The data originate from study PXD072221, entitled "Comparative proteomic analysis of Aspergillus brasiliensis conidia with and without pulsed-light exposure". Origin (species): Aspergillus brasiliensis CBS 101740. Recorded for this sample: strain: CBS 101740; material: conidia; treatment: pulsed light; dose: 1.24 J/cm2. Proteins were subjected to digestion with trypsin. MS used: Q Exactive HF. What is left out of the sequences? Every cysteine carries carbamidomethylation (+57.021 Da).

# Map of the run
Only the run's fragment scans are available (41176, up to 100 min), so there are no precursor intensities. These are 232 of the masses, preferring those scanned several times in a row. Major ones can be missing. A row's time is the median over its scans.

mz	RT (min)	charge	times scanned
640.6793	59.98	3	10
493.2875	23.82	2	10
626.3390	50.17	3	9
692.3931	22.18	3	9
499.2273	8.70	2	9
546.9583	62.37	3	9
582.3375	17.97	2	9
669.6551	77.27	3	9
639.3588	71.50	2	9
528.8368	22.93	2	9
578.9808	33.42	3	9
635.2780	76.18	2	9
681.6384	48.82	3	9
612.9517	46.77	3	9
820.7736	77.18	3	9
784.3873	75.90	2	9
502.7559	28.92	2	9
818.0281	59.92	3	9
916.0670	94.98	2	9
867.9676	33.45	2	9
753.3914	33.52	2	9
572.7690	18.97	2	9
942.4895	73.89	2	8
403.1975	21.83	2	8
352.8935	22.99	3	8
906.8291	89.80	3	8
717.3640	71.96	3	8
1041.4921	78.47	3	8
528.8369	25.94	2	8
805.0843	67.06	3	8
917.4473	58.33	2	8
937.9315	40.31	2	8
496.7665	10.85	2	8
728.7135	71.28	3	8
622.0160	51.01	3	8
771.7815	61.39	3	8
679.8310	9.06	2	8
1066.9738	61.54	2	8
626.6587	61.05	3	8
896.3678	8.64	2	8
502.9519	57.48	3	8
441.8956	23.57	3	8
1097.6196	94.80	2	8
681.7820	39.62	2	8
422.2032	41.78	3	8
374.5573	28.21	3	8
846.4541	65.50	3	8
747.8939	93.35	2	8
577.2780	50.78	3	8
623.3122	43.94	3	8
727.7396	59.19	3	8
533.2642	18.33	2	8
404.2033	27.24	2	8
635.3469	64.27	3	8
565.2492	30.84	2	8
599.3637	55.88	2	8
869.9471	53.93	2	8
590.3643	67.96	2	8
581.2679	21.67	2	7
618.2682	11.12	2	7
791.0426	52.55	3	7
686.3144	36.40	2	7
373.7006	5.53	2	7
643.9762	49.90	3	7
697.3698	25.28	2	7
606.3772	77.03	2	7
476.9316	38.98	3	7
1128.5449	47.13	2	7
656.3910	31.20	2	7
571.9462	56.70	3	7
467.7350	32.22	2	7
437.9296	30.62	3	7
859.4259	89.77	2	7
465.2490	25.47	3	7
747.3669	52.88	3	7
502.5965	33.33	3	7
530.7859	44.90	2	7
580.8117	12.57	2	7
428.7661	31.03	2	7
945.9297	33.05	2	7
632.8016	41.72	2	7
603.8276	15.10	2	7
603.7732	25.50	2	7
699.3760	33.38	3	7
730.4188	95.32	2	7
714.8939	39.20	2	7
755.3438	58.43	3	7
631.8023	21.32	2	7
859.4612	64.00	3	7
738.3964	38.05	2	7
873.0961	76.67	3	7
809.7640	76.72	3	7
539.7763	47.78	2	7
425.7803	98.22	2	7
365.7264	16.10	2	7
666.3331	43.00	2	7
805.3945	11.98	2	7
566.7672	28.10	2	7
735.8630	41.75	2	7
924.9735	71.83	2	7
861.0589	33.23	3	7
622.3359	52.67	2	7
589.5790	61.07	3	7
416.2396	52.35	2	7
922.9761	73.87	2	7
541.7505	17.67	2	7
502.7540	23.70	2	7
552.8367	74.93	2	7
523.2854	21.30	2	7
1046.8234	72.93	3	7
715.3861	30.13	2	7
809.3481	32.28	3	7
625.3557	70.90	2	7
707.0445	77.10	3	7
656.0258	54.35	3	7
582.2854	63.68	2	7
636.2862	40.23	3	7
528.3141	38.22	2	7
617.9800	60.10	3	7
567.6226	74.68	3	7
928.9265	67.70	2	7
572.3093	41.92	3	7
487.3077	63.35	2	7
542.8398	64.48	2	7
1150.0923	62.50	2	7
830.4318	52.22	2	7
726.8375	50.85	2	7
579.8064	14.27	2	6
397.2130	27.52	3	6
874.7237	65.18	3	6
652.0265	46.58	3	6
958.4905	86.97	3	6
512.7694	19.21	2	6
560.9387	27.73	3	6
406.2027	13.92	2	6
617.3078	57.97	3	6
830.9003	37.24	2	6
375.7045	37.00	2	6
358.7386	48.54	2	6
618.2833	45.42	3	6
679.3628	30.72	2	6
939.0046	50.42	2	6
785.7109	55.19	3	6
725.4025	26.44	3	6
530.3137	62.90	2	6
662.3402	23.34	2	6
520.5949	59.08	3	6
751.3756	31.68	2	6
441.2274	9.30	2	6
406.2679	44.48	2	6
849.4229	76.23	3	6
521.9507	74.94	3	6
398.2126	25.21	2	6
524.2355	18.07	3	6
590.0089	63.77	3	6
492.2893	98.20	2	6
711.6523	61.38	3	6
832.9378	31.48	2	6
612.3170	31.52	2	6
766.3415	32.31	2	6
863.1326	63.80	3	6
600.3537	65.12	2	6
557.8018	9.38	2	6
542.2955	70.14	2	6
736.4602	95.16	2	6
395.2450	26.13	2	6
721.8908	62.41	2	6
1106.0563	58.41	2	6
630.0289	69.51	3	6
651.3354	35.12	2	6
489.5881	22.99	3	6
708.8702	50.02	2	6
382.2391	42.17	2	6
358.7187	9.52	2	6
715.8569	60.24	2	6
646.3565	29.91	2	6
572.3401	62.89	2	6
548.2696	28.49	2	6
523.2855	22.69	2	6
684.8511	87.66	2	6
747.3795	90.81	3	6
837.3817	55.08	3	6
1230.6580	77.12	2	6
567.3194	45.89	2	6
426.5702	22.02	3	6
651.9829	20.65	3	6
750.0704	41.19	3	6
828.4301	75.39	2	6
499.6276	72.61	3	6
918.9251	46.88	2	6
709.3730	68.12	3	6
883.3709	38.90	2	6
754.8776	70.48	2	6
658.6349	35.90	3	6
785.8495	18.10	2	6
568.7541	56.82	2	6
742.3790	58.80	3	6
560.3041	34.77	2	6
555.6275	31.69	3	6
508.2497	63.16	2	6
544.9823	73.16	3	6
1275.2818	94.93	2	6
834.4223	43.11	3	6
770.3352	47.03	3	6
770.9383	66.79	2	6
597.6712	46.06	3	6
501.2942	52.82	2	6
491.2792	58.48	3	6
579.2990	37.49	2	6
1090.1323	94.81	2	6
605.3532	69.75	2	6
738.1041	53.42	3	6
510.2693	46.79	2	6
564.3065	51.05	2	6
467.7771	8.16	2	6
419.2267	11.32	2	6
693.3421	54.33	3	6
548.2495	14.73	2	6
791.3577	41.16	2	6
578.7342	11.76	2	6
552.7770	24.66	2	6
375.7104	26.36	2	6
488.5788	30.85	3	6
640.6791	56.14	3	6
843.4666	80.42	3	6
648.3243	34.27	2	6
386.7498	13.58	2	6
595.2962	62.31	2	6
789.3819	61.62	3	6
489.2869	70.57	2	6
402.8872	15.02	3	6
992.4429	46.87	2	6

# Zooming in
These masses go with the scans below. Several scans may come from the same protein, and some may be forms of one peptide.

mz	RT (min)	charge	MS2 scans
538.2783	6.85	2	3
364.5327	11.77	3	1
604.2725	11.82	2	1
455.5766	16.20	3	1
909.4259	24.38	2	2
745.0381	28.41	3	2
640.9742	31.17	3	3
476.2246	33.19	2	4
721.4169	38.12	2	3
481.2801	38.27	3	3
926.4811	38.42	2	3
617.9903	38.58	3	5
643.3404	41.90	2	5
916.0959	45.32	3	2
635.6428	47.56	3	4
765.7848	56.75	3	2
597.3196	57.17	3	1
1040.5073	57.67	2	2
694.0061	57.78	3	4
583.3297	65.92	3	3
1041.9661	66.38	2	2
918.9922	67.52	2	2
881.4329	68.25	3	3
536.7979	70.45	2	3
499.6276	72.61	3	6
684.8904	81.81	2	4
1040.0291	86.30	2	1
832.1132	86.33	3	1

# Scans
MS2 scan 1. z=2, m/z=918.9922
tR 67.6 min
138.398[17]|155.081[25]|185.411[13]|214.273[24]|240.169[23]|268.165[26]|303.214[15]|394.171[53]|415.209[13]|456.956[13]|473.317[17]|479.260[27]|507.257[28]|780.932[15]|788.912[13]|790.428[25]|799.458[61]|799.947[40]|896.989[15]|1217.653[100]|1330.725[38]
Ions assigned:
155.081 internal PG
268.165 internal PGL
303.214 y2
394.171 b4
473.317 y4
479.260 a5
507.257 b5
790.428 y15-H2O++
799.458 y15++
1217.653 y11
1330.725 y12
Top candidate: [-17.0265]-QQPGLLGTTENELGLRK 90%
Source protein: Formate dehydrogenase (ASPBRDRAFT_132104, A0A1L9UBY3)

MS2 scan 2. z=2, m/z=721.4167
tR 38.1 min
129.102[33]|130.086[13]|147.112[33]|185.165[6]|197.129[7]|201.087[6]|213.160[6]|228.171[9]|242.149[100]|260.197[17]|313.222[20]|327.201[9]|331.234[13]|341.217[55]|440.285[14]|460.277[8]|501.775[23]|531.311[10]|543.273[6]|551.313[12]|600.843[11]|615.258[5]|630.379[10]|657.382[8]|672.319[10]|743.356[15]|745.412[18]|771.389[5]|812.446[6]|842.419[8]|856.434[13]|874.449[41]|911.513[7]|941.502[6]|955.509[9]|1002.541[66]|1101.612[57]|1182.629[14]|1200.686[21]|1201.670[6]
Ions assigned:
129.102 y1-H2O
130.086 y1-NH3
147.112 y1
185.165 internal IV-CO
201.087 internal AE
213.160 internal IV
228.171 internal VK
242.149 b3
260.197 y2
313.222 y3-H2O
331.234 y3
341.217 b4
440.285 b5
460.277 y4
501.775 y9++
531.311 y5
551.313 y10++
600.843 y11++
630.379 y6
657.382 y12++
745.412 y7
812.446 b8
856.434 y8-H2O
874.449 y8
911.513 b9
1002.541 y9
1101.612 y10
1182.629 b12
1200.686 y11
Top candidate: GAIVVKEDVAEAIK 99%
Source protein: Formate dehydrogenase (ASPBRDRAFT_132104, A0A1L9UBY3)

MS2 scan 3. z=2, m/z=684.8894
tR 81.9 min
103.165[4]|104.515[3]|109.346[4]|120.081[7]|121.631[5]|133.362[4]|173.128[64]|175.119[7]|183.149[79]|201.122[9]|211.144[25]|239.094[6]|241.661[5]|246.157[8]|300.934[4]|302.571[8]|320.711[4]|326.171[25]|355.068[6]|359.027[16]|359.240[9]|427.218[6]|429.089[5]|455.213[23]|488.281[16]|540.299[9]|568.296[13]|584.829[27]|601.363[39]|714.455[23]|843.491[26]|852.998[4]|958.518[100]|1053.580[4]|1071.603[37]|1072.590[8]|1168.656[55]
Ions assigned:
173.128 a2
175.119 y1
183.149 internal IP-CO
201.122 b2
211.144 internal IP
246.157 y2
326.171 internal PLD
359.240 y3
455.213 internal PLDE
488.281 y4
568.296 internal PLDEI
584.829 y10++
601.363 y5
714.455 y6
843.491 y7
958.518 y8
1071.603 y9
1168.656 y10
Top candidate: SIPLDEIIEIAR 99%
Source protein: 60S ribosomal protein L12 (ASPBRDRAFT_27974, A0A1L9UTF8)

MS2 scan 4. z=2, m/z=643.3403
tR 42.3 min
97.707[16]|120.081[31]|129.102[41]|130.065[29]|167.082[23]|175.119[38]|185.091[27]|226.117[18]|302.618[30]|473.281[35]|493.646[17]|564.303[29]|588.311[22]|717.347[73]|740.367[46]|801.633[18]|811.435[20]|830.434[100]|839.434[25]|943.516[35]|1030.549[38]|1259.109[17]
Ions assigned:
167.082 internal PS-H2O
175.119 y1
185.091 internal PS
473.281 y4
564.303 y10++
588.311 y5
717.347 y6
830.434 y7
943.516 y8
1030.549 y9
Top candidate: TGPSLLEDQVAR 99%
Source protein: Catalase (ASPBRDRAFT_130627, A0A1L9UD77)

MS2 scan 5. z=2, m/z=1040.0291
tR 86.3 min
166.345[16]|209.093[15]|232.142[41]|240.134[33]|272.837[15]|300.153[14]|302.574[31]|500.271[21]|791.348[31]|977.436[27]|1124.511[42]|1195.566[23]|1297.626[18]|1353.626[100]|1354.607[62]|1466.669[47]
Ions assigned:
232.142 y2
240.134 b3-H2O
500.271 b5
791.348 y7
977.436 y9
1124.511 y10
1195.566 y11
1353.626 y13
Top candidate: GTVLEILGTAFSVGCQVDGR 90%
Source protein: 60S ribosomal protein L12 (ASPBRDRAFT_27974, A0A1L9UTF8)

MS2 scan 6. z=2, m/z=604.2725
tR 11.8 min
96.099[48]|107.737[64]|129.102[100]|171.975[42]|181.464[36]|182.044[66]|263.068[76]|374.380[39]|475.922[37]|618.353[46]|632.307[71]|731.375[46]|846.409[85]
Ions assigned:
263.068 b2
632.307 y5
731.375 y6
846.409 y7
Top candidate: DM[+15.9949]VDVTNNQR 90%
Source protein: Catalase (ASPBRDRAFT_130627, A0A1L9UD77)

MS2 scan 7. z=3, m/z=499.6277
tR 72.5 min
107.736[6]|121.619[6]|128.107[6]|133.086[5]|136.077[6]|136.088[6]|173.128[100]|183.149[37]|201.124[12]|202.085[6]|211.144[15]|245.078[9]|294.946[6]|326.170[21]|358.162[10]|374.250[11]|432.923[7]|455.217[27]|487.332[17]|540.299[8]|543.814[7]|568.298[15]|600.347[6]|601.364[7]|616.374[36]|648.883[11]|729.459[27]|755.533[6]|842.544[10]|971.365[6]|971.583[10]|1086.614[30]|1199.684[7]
Compared with scan 3, the neutral mass is about 128.10 Da heavier. The peaks in common include scan 3's b2. Moved by the same mass: scan 3's y2 to 374.250 (y3 here), y3 to 487.332 (y4 here), y4 to 616.374 (y5 here), y5 to 729.459 (y6 here), y6 to 842.544 (y7 here).
Ions assigned:
173.128 a2
183.149 internal IP-CO
201.124 b2
211.144 internal IP
245.078 internal DE
326.170 internal PLD
358.162 internal LDE
374.250 y3
432.923 y11+++
487.332 y4
543.814 y9++
568.298 internal PLDEI
600.347 y10++
616.374 y5
648.883 y11++
729.459 y6
842.544 y7
971.583 y8
1086.614 y9
1199.684 y10
Top candidate: SIPLDEIIEIARK 99%
Source protein: 60S ribosomal protein L12 (ASPBRDRAFT_27974, A0A1L9UTF8)

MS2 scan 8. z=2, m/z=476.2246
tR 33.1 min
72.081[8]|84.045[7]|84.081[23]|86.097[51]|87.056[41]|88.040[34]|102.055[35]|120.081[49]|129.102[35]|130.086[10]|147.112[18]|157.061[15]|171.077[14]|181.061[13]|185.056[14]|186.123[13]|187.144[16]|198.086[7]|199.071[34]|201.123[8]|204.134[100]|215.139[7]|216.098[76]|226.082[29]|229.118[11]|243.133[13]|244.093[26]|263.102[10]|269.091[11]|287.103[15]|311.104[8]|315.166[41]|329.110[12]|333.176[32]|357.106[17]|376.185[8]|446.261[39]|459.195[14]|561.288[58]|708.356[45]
Ions assigned:
84.045 immonium E-H2O
84.081 immonium K-NH3
86.097 immonium L/I
87.056 a1
88.040 immonium D
102.055 immonium E
120.081 immonium F
129.102 y1-H2O
130.086 y1-NH3
147.112 y1
186.123 y2-H2O
201.123 internal DL-CO
204.134 y2
215.139 internal LE-CO
216.098 a2
226.082 b2-H2O
229.118 internal DL
243.133 internal LE
244.093 b2
263.102 internal FD
315.166 y3-H2O
333.176 y3
376.185 internal FDL
446.261 y4
561.288 y5
708.356 y6
Top candidate: NEFDLEGK 99%
Source protein: Formate dehydrogenase (ASPBRDRAFT_132104, A0A1L9UBY3)

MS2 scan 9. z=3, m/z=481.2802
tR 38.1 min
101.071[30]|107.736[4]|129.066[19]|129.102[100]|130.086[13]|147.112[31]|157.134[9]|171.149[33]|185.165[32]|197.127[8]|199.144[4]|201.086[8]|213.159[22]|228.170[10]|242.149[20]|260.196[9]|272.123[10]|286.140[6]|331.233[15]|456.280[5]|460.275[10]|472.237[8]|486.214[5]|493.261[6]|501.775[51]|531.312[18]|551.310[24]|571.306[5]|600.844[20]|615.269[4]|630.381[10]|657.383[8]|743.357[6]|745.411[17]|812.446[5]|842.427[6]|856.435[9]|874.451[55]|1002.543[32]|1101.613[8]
Same neutral mass as scan 2, in a different charge state and at about the same time. Shared peaks include scan 2's y7, y8, y9, y9++, y10, y10++, y11++ and y12++.
Ions assigned:
101.071 a2
129.066 b2
129.102 y1-H2O
130.086 y1-NH3
147.112 y1
171.149 internal VV-CO
185.165 internal IV-CO
199.144 internal VV
201.086 internal AE
213.159 internal IV
228.170 internal VK
242.149 b3
260.196 y2
272.123 internal AEA
286.140 internal DVA
331.233 y3
456.280 internal VVKE
460.275 y4
472.237 internal VKED
493.261 y9-NH3++
501.775 y9++
531.312 y5
551.310 y10++
600.844 y11++
630.381 y6
657.383 y12++
745.411 y7
812.446 b8
856.435 y8-H2O
874.451 y8
1002.543 y9
1101.613 y10
Top candidate: GAIVVKEDVAEAIK 99%
Source protein: Formate dehydrogenase (ASPBRDRAFT_132104, A0A1L9UBY3)

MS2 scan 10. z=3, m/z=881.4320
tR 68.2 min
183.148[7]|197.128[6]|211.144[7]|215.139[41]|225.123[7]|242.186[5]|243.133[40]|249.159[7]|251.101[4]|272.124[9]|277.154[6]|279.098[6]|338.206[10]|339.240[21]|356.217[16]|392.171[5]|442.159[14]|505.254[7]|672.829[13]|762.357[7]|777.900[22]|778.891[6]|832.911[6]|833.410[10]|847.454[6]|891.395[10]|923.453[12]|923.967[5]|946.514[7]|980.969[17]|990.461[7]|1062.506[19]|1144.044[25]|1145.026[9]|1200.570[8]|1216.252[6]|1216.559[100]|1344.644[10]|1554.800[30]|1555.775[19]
Ions assigned:
183.148 internal PL-CO
211.144 internal PL
215.139 a2
225.123 b2-H2O
242.186 internal LK
243.133 b2
249.159 internal LY-CO
251.101 internal YD-CO
277.154 internal LY
279.098 internal YD
338.206 b3-H2O
339.240 internal PLK
356.217 b3
392.171 y3
442.159 internal YYD
505.254 y4
672.829 y11++
762.357 y6
777.900 y13++
832.911 y14-H2O++
833.410 y14-NH3++
891.395 y7
923.453 y15++
980.969 y16++
990.461 y8
1062.506 y17++
1144.044 y18++
1200.570 y19++
1216.559 y10
1344.644 y11
1554.800 y13
Top candidate: ELLYYDYQPLKPEVEQEIGCR 99%
Source protein: Formate dehydrogenase (ASPBRDRAFT_132104, A0A1L9UBY3)

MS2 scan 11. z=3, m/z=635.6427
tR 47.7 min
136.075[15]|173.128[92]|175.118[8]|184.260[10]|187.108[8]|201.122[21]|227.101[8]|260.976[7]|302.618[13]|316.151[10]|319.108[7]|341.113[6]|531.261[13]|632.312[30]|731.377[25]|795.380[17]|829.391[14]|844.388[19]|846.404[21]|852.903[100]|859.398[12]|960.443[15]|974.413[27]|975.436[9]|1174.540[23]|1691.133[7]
Against scan 6, this peptide measures about 697.38 Da heavier. Recurring here: that scan's y5, y6 and y7. Shifted by that mass: that scan's b2 to 960.443 (b8 here).
Ions assigned:
173.128 a2
175.118 y1
201.122 b2
316.151 b3
531.261 y4
632.312 y5
731.377 y6
795.380 y13++
829.391 b7
844.388 y14-NH3++
846.404 y7
852.903 y14++
960.443 b8
1174.540 b10
Top candidate: TVDLERDMVDVTNNQR 99%
Source protein: Catalase (ASPBRDRAFT_130627, A0A1L9UD77)

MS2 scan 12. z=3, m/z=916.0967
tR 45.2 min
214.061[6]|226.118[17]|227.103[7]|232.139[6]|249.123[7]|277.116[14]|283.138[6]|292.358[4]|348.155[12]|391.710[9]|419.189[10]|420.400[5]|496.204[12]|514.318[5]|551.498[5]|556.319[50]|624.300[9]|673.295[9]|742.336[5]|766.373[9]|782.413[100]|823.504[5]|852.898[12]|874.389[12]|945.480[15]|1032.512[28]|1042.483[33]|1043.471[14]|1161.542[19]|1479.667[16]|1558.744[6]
Ions assigned:
226.118 internal PQ
227.103 internal PE
232.139 y2
249.123 a2
277.116 b2
283.138 internal PQG
348.155 b3
391.710 y7++
419.189 b4
496.204 internal PDDPA
556.319 y5
742.336 b7-NH3
782.413 y7
852.898 y16++
874.389 b8
945.480 y8
1032.512 y9
1042.483 b10
1043.471 y20-NH3++
1161.542 y10
1479.667 y14
Top candidate: FEAAKPDDPAPQGGGFESYPEPVQGR 90%
Source protein: Catalase (ASPBRDRAFT_130627, A0A1L9UD77)

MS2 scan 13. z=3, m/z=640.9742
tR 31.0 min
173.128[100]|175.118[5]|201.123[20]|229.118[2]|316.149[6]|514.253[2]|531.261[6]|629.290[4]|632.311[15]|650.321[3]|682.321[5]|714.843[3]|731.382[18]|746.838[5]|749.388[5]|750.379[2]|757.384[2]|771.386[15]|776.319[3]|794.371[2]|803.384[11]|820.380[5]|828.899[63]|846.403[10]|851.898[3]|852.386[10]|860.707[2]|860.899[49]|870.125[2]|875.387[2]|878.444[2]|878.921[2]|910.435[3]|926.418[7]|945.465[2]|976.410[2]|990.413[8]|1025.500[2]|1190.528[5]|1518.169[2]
Against scan 11, this peptide measures about 15.99 Da heavier. Recurring here: scan 11's b2, b3, y1, y4, y5, y6 and y7. Moved by the same mass, divided by the ion's charge: scan 11's b10 to 1190.528, y13++ to 803.384, y14++ to 860.899.
Ions assigned:
173.128 a2
175.118 y1
201.123 b2
229.118 internal DL
316.149 b3
531.261 y4
632.311 y5
650.321 y11-CH4SO++
682.321 y11++
714.843 y12-CH4SO++
731.382 y6
746.838 y12++
771.386 y13-CH4SO++
794.371 y13-H2O++
803.384 y13++
828.899 y14-CH4SO++
846.403 y7
851.898 y14-H2O++
852.386 y14-NH3++
860.899 y14++
910.435 y15++
945.465 y8
1190.528 b10
Top candidate: TVDLERDM[+15.9949]VDVTNNQR 99%
Source protein: Catalase (ASPBRDRAFT_130627, A0A1L9UD77)

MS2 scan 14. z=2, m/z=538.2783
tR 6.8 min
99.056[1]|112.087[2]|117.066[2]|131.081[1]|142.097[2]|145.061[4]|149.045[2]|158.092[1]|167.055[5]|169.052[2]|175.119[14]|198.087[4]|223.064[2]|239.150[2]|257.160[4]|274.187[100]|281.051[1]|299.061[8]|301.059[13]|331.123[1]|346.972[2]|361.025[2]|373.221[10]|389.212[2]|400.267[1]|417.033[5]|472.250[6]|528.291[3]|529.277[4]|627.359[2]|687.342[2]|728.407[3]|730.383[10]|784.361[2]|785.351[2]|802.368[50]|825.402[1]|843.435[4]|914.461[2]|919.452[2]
Ions assigned:
112.087 immonium R-NH3
117.066 a2
145.061 b2
158.092 y1-NH3
175.119 y1
198.087 b3-H2O
257.160 y2-NH3
274.187 y2
331.123 b4
373.221 y6++
389.212 y3
472.250 internal DTVR
528.291 y4-NH3
529.277 p-H2O++
627.359 y5-NH3
687.342 b7
728.407 y6-NH3
784.361 b8-H2O
785.351 b8-NH3
802.368 b8
843.435 y7-NH3
914.461 y8-NH3
Top candidate: GSADTVRDVR 99%
Source protein: Catalase (ASPBRDRAFT_130627, A0A1L9UD77)

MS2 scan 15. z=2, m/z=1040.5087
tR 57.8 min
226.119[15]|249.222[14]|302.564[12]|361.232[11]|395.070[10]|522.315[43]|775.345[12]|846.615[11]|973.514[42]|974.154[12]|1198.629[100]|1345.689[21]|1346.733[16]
Ions assigned:
226.119 internal PQ
522.315 y4
973.514 y9
1198.629 y11
1345.689 y12
Top candidate: GYGGDVWFPQPAPADHPLR 60%
Source protein: Formate dehydrogenase (ASPBRDRAFT_132104, A0A1L9UBY3), if the peptide is right

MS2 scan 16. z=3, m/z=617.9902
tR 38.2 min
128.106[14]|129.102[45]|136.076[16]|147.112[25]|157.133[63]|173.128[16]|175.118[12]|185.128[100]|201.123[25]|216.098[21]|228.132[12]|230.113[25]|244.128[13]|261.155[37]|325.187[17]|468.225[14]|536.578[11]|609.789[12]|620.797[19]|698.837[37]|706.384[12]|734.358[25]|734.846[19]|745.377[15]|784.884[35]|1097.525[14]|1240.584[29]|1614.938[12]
Ions assigned:
129.102 y1-H2O
147.112 y1
157.133 a2
173.128 internal VT-CO
185.128 b2
201.123 internal VT
228.132 internal LN
230.113 internal TAG
244.128 y2-NH3
261.155 y2
620.797 y12++
698.837 y14++
734.358 y15++
745.377 y7
784.884 y16++
1240.584 y12
Top candidate: IAVTAGVGSDHVDLNAANK 90%
Source protein: Formate dehydrogenase (ASPBRDRAFT_132104, A0A1L9UBY3)

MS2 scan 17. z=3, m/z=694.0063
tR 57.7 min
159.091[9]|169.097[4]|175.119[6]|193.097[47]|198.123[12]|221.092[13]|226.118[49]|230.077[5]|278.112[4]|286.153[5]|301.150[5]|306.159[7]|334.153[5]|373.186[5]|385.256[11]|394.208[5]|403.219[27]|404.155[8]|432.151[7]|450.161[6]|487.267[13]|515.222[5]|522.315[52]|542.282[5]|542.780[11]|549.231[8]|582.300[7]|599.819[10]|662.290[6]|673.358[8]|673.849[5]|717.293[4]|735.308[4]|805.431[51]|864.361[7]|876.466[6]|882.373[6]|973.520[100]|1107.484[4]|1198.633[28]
Ions assigned:
159.091 immonium W
169.097 internal PA
175.119 y1
193.097 a2
198.123 internal PQ-CO
221.092 b2
226.118 internal PQ
230.077 internal GGD
278.112 b3
286.153 internal VW
306.159 internal WF-CO
334.153 internal WF
373.186 internal FPQ
385.256 y3
394.208 internal PQPA
403.219 y7++
432.151 b5-H2O
450.161 b5
487.267 y9++
522.315 y4
542.780 y10-NH3++
549.231 b6
599.819 y11++
673.358 y12++
717.293 b7-H2O
735.308 b7
805.431 y7
864.361 b8-H2O
876.466 y8
882.373 b8
973.520 y9
1107.484 b10
1198.633 y11
Top candidate: GYGGDVWFPQPAPADHPLR 99%
Source protein: Formate dehydrogenase (ASPBRDRAFT_132104, A0A1L9UBY3)

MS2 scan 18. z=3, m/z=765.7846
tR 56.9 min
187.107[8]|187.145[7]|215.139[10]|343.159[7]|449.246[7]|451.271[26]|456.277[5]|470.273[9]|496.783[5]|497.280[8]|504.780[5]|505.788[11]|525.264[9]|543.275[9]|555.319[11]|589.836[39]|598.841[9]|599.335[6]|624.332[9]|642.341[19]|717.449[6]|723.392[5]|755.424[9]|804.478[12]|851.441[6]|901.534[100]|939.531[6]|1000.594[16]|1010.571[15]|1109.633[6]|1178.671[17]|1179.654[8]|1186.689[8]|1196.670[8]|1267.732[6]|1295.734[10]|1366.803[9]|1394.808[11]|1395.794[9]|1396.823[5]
Ions assigned:
187.107 internal VS
187.145 a2
215.139 b2
343.159 internal PSAS
451.271 y9++
456.277 b4
470.273 b8++
496.783 b9-H2O++
497.280 b9-NH3++
505.788 b9++
543.275 internal PSASSL
555.319 b10++
589.836 b11-H2O++
598.841 b11++
717.449 y7
804.478 y8
901.534 y9
939.531 b8
1000.594 y10
1010.571 b9
1109.633 b10
1178.671 b11-H2O
1179.654 b11-NH3
1186.689 y12
1196.670 b11
1295.734 b12
1366.803 a13
1394.808 b13
Top candidate: LTIQNR[+14.0157]QAAVSVVPSASSLVIK 35%
Source protein: 60S ribosomal protein L12 (ASPBRDRAFT_27974, A0A1L9UTF8), if the peptide is right

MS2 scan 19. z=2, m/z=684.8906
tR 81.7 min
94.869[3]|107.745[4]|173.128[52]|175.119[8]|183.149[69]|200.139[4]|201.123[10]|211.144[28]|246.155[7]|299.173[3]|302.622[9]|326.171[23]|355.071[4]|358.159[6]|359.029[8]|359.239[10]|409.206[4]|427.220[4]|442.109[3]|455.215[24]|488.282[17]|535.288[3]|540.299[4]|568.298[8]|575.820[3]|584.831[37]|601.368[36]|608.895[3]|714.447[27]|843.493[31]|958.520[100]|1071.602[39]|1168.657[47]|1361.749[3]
Same precursor as scan 3 and at about the same time. Recurring here: that scan's y4, y5, y6, y7, y8, y9, y10 and y10++.
Ions assigned:
173.128 a2
175.119 y1
183.149 internal IP-CO
201.123 b2
211.144 internal IP
246.155 y2
326.171 internal PLD
358.159 internal LDE
359.239 y3
455.215 internal PLDE
488.282 y4
568.298 internal PLDEI
584.831 y10++
601.368 y5
714.447 y6
843.493 y7
958.520 y8
1071.602 y9
1168.657 y10
Top candidate: SIPLDEIIEIAR 99%
Source protein: 60S ribosomal protein L12 (ASPBRDRAFT_27974, A0A1L9UTF8)

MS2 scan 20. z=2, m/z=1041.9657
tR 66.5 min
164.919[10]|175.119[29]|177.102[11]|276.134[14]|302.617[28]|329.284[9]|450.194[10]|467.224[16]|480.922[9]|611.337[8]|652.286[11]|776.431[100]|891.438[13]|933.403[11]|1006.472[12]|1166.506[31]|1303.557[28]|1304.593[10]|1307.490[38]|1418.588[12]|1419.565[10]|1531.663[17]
Ions assigned:
175.119 y1
276.134 b3
450.194 y3-NH3
467.224 y3
652.286 y10++
776.431 y6
891.438 y7
1006.472 y8
1166.506 y9
1303.557 y10
1307.490 b11
1418.588 y11
1531.663 y12
Top candidate: AFGFELDHCDDPIVYER 99%
Source protein: Catalase (ASPBRDRAFT_130627, A0A1L9UD77)

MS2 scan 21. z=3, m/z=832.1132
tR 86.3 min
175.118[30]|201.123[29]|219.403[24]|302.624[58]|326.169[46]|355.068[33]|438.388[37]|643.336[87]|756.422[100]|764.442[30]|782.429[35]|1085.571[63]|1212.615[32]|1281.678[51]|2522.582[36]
Ions assigned:
175.118 y1
201.123 internal SL
326.169 internal PVE
643.336 y5
756.422 y6
782.429 b8
1085.571 y9
1212.615 b12
1281.678 y11
Top candidate: IAGLEVQAPDAFPVESLIPEELR selected as M+1 90%
Source protein: Homoserine dehydrogenase (ASPBRDRAFT_38465, A0A1L9UWJ4)

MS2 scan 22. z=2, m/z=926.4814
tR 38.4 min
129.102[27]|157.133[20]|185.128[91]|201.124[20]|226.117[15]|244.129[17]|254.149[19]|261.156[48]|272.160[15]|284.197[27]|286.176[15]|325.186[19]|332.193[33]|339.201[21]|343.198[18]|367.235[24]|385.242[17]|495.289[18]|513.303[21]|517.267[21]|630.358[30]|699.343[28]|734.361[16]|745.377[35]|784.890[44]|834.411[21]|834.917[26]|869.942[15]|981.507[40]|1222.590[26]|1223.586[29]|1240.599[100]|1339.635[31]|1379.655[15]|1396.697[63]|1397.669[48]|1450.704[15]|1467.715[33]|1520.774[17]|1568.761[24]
The same neutral mass as scan 16, in a different charge state and at about the same time. The peaks in common include that scan's b2, y2, y7, y12, y15++ and y16++.
Ions assigned:
129.102 y1-H2O
157.133 a2
185.128 b2
201.124 internal VT
244.129 y2-NH3
254.149 internal AVT-H2O
261.156 y2
272.160 internal AVT
284.197 b3
332.193 y3
343.198 internal AVTA
367.235 b4-H2O
385.242 b4
495.289 b6-H2O
513.303 b6
517.267 y5
630.358 y6
734.361 y15++
745.377 y7
784.890 y16++
834.411 y17++
834.917 y17++ iso1
869.942 y18++
981.507 y9
1222.590 b13
1223.586 y12-NH3
1240.599 y12
1339.635 y13
1379.655 y14-NH3
1396.697 y14
1450.704 y15-NH3
1467.715 y15
1520.774 b16
1568.761 y16
Top candidate: IAVTAGVGSDHVDLNAANK 99%
Source protein: Formate dehydrogenase (ASPBRDRAFT_132104, A0A1L9UBY3)

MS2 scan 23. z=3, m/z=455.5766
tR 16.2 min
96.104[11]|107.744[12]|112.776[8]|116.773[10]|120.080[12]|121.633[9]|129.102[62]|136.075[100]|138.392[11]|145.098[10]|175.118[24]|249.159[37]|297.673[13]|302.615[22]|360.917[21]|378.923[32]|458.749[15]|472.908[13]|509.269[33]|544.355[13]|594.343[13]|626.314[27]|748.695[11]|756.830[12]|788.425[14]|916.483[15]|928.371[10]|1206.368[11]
Ions assigned:
136.075 immonium Y
175.118 y1
249.159 a2
458.749 y8++
509.269 y9++
544.355 y4
788.425 y6
916.483 y8
Top candidate: YLATGAEDKQIR 90%
Source protein: Transcriptional repressor Tup1 N-terminal domain-containing protein (ASPBRDRAFT_77492, A0A1L9UC97)

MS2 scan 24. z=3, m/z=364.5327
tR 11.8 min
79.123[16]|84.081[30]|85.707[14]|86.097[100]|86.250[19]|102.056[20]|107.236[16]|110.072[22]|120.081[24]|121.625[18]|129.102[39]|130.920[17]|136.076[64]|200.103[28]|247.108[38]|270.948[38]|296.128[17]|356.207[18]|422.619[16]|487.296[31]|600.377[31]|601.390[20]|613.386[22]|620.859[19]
Ions assigned:
86.097 immonium L/I
102.056 immonium E
136.076 immonium Y
200.103 b2
356.207 y6-H2O++
487.296 y4
600.377 y5
Top candidate: AQYELIAQR 90%

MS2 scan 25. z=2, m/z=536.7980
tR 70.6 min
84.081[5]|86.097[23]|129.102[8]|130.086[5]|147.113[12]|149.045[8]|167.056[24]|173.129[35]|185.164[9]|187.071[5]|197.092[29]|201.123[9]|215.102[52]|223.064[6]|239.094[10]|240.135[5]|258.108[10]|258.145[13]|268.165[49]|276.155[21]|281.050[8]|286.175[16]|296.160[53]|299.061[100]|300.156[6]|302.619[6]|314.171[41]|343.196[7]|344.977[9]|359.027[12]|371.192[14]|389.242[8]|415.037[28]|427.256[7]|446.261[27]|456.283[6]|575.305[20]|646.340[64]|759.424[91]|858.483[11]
Ions assigned:
84.081 immonium K-NH3
86.097 immonium L/I
129.102 y1-H2O
130.086 y1-NH3
147.113 y1
173.129 internal TV-CO
187.071 internal EG
197.092 b2-H2O
201.123 internal TV
215.102 b2
258.108 internal AEG
258.145 y2-H2O
276.155 y2
286.175 a3
296.160 b3-H2O
300.156 internal EGL
314.171 b3
371.192 internal IAEG
389.242 y3
427.256 b4
446.261 y4
575.305 y5
646.340 y6
759.424 y7
858.483 y8
Top candidate: [+42.0106]-ATVIAEGLEK 99%
Source protein: Catalase (ASPBRDRAFT_130627, A0A1L9UD77)

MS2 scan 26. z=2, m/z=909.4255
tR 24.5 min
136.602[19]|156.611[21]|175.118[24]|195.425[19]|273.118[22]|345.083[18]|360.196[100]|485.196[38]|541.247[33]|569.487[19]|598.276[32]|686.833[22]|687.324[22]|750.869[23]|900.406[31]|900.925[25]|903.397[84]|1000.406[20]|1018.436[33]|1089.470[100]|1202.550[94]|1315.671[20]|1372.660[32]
Ions assigned:
175.118 y1
273.118 internal SQG
360.196 y3
485.196 b5-H2O
598.276 b6-H2O
686.833 y12++
750.869 y13++
900.406 p-H2O++
900.925 p-NH3++
903.397 y7
1000.406 y8-H2O
1018.436 y8
1089.470 y9
1202.550 y10
1372.660 y12
Top candidate: ETSQGIIADHQYDGQR 99%
Source protein: Catalase (ASPBRDRAFT_130627, A0A1L9UD77)

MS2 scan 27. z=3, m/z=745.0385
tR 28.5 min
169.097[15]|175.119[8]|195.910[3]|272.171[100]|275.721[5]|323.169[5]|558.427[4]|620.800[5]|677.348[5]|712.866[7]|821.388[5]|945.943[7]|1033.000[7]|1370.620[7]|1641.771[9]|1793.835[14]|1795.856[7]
Ions assigned:
169.097 b2
175.119 y1
272.171 y2
323.169 b4
712.866 b14++
821.388 y14++
1033.000 y19++
1641.771 y14
1795.856 y16-H2O
Top candidate: APPGPATPQQTHQLAYTSDPR 90%
Source protein: Transcriptional repressor Tup1 N-terminal domain-containing protein (ASPBRDRAFT_77492, A0A1L9UC97)

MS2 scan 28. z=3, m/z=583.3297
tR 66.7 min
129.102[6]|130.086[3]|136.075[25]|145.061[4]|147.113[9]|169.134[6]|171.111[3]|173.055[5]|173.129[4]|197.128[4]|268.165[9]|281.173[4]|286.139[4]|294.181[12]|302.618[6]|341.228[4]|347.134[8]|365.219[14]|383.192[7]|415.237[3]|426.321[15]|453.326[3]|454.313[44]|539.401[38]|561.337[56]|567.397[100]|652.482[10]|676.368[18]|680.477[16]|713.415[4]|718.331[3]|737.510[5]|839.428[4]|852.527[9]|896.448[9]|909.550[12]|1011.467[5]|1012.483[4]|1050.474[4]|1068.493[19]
Ions assigned:
129.102 y1-H2O
130.086 y1-NH3
136.075 immonium Y
145.061 internal GD-CO
147.113 y1
169.134 internal PV-CO
171.111 internal IG
173.055 internal GD
197.128 internal PV
268.165 internal PVA
281.173 y5++
286.139 internal IGD
294.181 y2
341.228 b3
365.219 y3
383.192 internal DPVA
415.237 internal PVAF
426.321 a4
454.313 b4
539.401 a5
561.337 y5
567.397 b5
652.482 a6
676.368 y6
680.477 b6
737.510 b7
839.428 y7
852.527 b8
896.448 y8
909.550 b9
1011.467 y9
1068.493 y10
Top candidate: RIAIIIGDGYDPVAFK 99%
Source protein: Catalase (ASPBRDRAFT_130627, A0A1L9UD77)

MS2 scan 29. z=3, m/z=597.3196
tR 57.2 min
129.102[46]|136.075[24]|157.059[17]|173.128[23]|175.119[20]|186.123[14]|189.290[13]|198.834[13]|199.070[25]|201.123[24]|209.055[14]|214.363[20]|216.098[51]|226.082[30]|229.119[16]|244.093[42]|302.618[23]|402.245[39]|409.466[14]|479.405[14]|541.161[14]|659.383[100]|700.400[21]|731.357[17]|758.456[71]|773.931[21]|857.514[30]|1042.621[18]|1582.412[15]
Ions assigned:
173.128 internal TV-CO
175.119 y1
186.123 internal GK
201.123 internal TV
216.098 a2
226.082 b2-H2O
229.119 internal DL
244.093 b2
402.245 y4
659.383 y7
700.400 y14++
758.456 y8
773.931 y15++
857.514 y9
1042.621 y11
Top candidate: NEFDLEGKVVGTVAVGR 99%
Source protein: Formate dehydrogenase (ASPBRDRAFT_132104, A0A1L9UBY3)

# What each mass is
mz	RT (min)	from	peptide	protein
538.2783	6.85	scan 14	GSADTVRDVR	Catalase (A0A1L9UD77)
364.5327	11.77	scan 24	AQYELIAQR	-
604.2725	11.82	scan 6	DM[+15.9949]VDVTNNQR	Catalase (A0A1L9UD77)
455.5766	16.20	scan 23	YLATGAEDKQIR	Transcriptional repressor Tup1 N-terminal domain-containing protein (A0A1L9UC97)
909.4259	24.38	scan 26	ETSQGIIADHQYDGQR	Catalase (A0A1L9UD77)
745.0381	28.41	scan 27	APPGPATPQQTHQLAYTSDPR	Transcriptional repressor Tup1 N-terminal domain-containing protein (A0A1L9UC97)
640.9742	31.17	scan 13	TVDLERDM[+15.9949]VDVTNNQR	Catalase (A0A1L9UD77)
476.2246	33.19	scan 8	NEFDLEGK	Formate dehydrogenase (A0A1L9UBY3)
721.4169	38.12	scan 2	GAIVVKEDVAEAIK	Formate dehydrogenase (A0A1L9UBY3)
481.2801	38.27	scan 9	GAIVVKEDVAEAIK	Formate dehydrogenase (A0A1L9UBY3)
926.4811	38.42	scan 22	IAVTAGVGSDHVDLNAANK	Formate dehydrogenase (A0A1L9UBY3)
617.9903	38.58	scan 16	IAVTAGVGSDHVDLNAANK	Formate dehydrogenase (A0A1L9UBY3)
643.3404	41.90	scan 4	TGPSLLEDQVAR	Catalase (A0A1L9UD77)
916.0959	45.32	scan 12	FEAAKPDDPAPQGGGFESYPEPVQGR	Catalase (A0A1L9UD77)
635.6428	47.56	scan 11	TVDLERDMVDVTNNQR	Catalase (A0A1L9UD77)
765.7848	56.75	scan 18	LTIQNR[+14.0157]QAAVSVVPSASSLVIK (only a guess)	60S ribosomal protein L12 (A0A1L9UTF8), if the peptide is right
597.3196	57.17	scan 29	NEFDLEGKVVGTVAVGR	Formate dehydrogenase (A0A1L9UBY3)
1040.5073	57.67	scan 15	GYGGDVWFPQPAPADHPLR (uncertain)	Formate dehydrogenase (A0A1L9UBY3), if the peptide is right
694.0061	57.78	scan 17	GYGGDVWFPQPAPADHPLR	Formate dehydrogenase (A0A1L9UBY3)
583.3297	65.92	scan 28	RIAIIIGDGYDPVAFK	Catalase (A0A1L9UD77)
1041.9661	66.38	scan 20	AFGFELDHCDDPIVYER	Catalase (A0A1L9UD77)
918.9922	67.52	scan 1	[-17.0265]-QQPGLLGTTENELGLRK	Formate dehydrogenase (A0A1L9UBY3)
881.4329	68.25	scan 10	ELLYYDYQPLKPEVEQEIGCR	Formate dehydrogenase (A0A1L9UBY3)
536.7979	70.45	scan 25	[+42.0106]-ATVIAEGLEK	Catalase (A0A1L9UD77)
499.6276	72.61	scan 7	SIPLDEIIEIARK	60S ribosomal protein L12 (A0A1L9UTF8)
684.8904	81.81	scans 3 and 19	SIPLDEIIEIAR	60S ribosomal protein L12 (A0A1L9UTF8)
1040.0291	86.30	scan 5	GTVLEILGTAFSVGCQVDGR	60S ribosomal protein L12 (A0A1L9UTF8)
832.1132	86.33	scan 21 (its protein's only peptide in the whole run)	IAGLEVQAPDAFPVESLIPEELR selected as M+1	Homoserine dehydrogenase (A0A1L9UWJ4) (rests on one peptide)

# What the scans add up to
- Scans 1, 2, 8, 9, 10, 16, 17, 22 and 29: 7 peptides of Formate dehydrogenase (ASPBRDRAFT_132104, A0A1L9UBY3). These scans cover residues 71-87, 142-160, 213-229, 245-265, 314-327 and 333-351 of its 419 residues. Scan 15 may belong here too.
- Scans 3, 5, 7 and 19: 3 peptides of 60S ribosomal protein L12 (ASPBRDRAFT_27974, A0A1L9UTF8). These scans cover residues 103-115 and 127-146 of its 184 residues. Scan 18 may belong here too.
- Scans 4, 6, 11, 12, 13, 14, 20, 25, 26 and 28: 9 peptides of Catalase (ASPBRDRAFT_130627, A0A1L9UD77). These scans cover residues 2-11, 26-41, 65-76, 139-148, 429-454, 488-504, 561-576 and 607-622 of its 748 residues.
- Scans 23 and 27: 2 peptides of Transcriptional repressor Tup1 N-terminal domain-containing protein (ASPBRDRAFT_77492, A0A1L9UC97). These scans cover residues 198-218 and 346-357 of its 591 residues.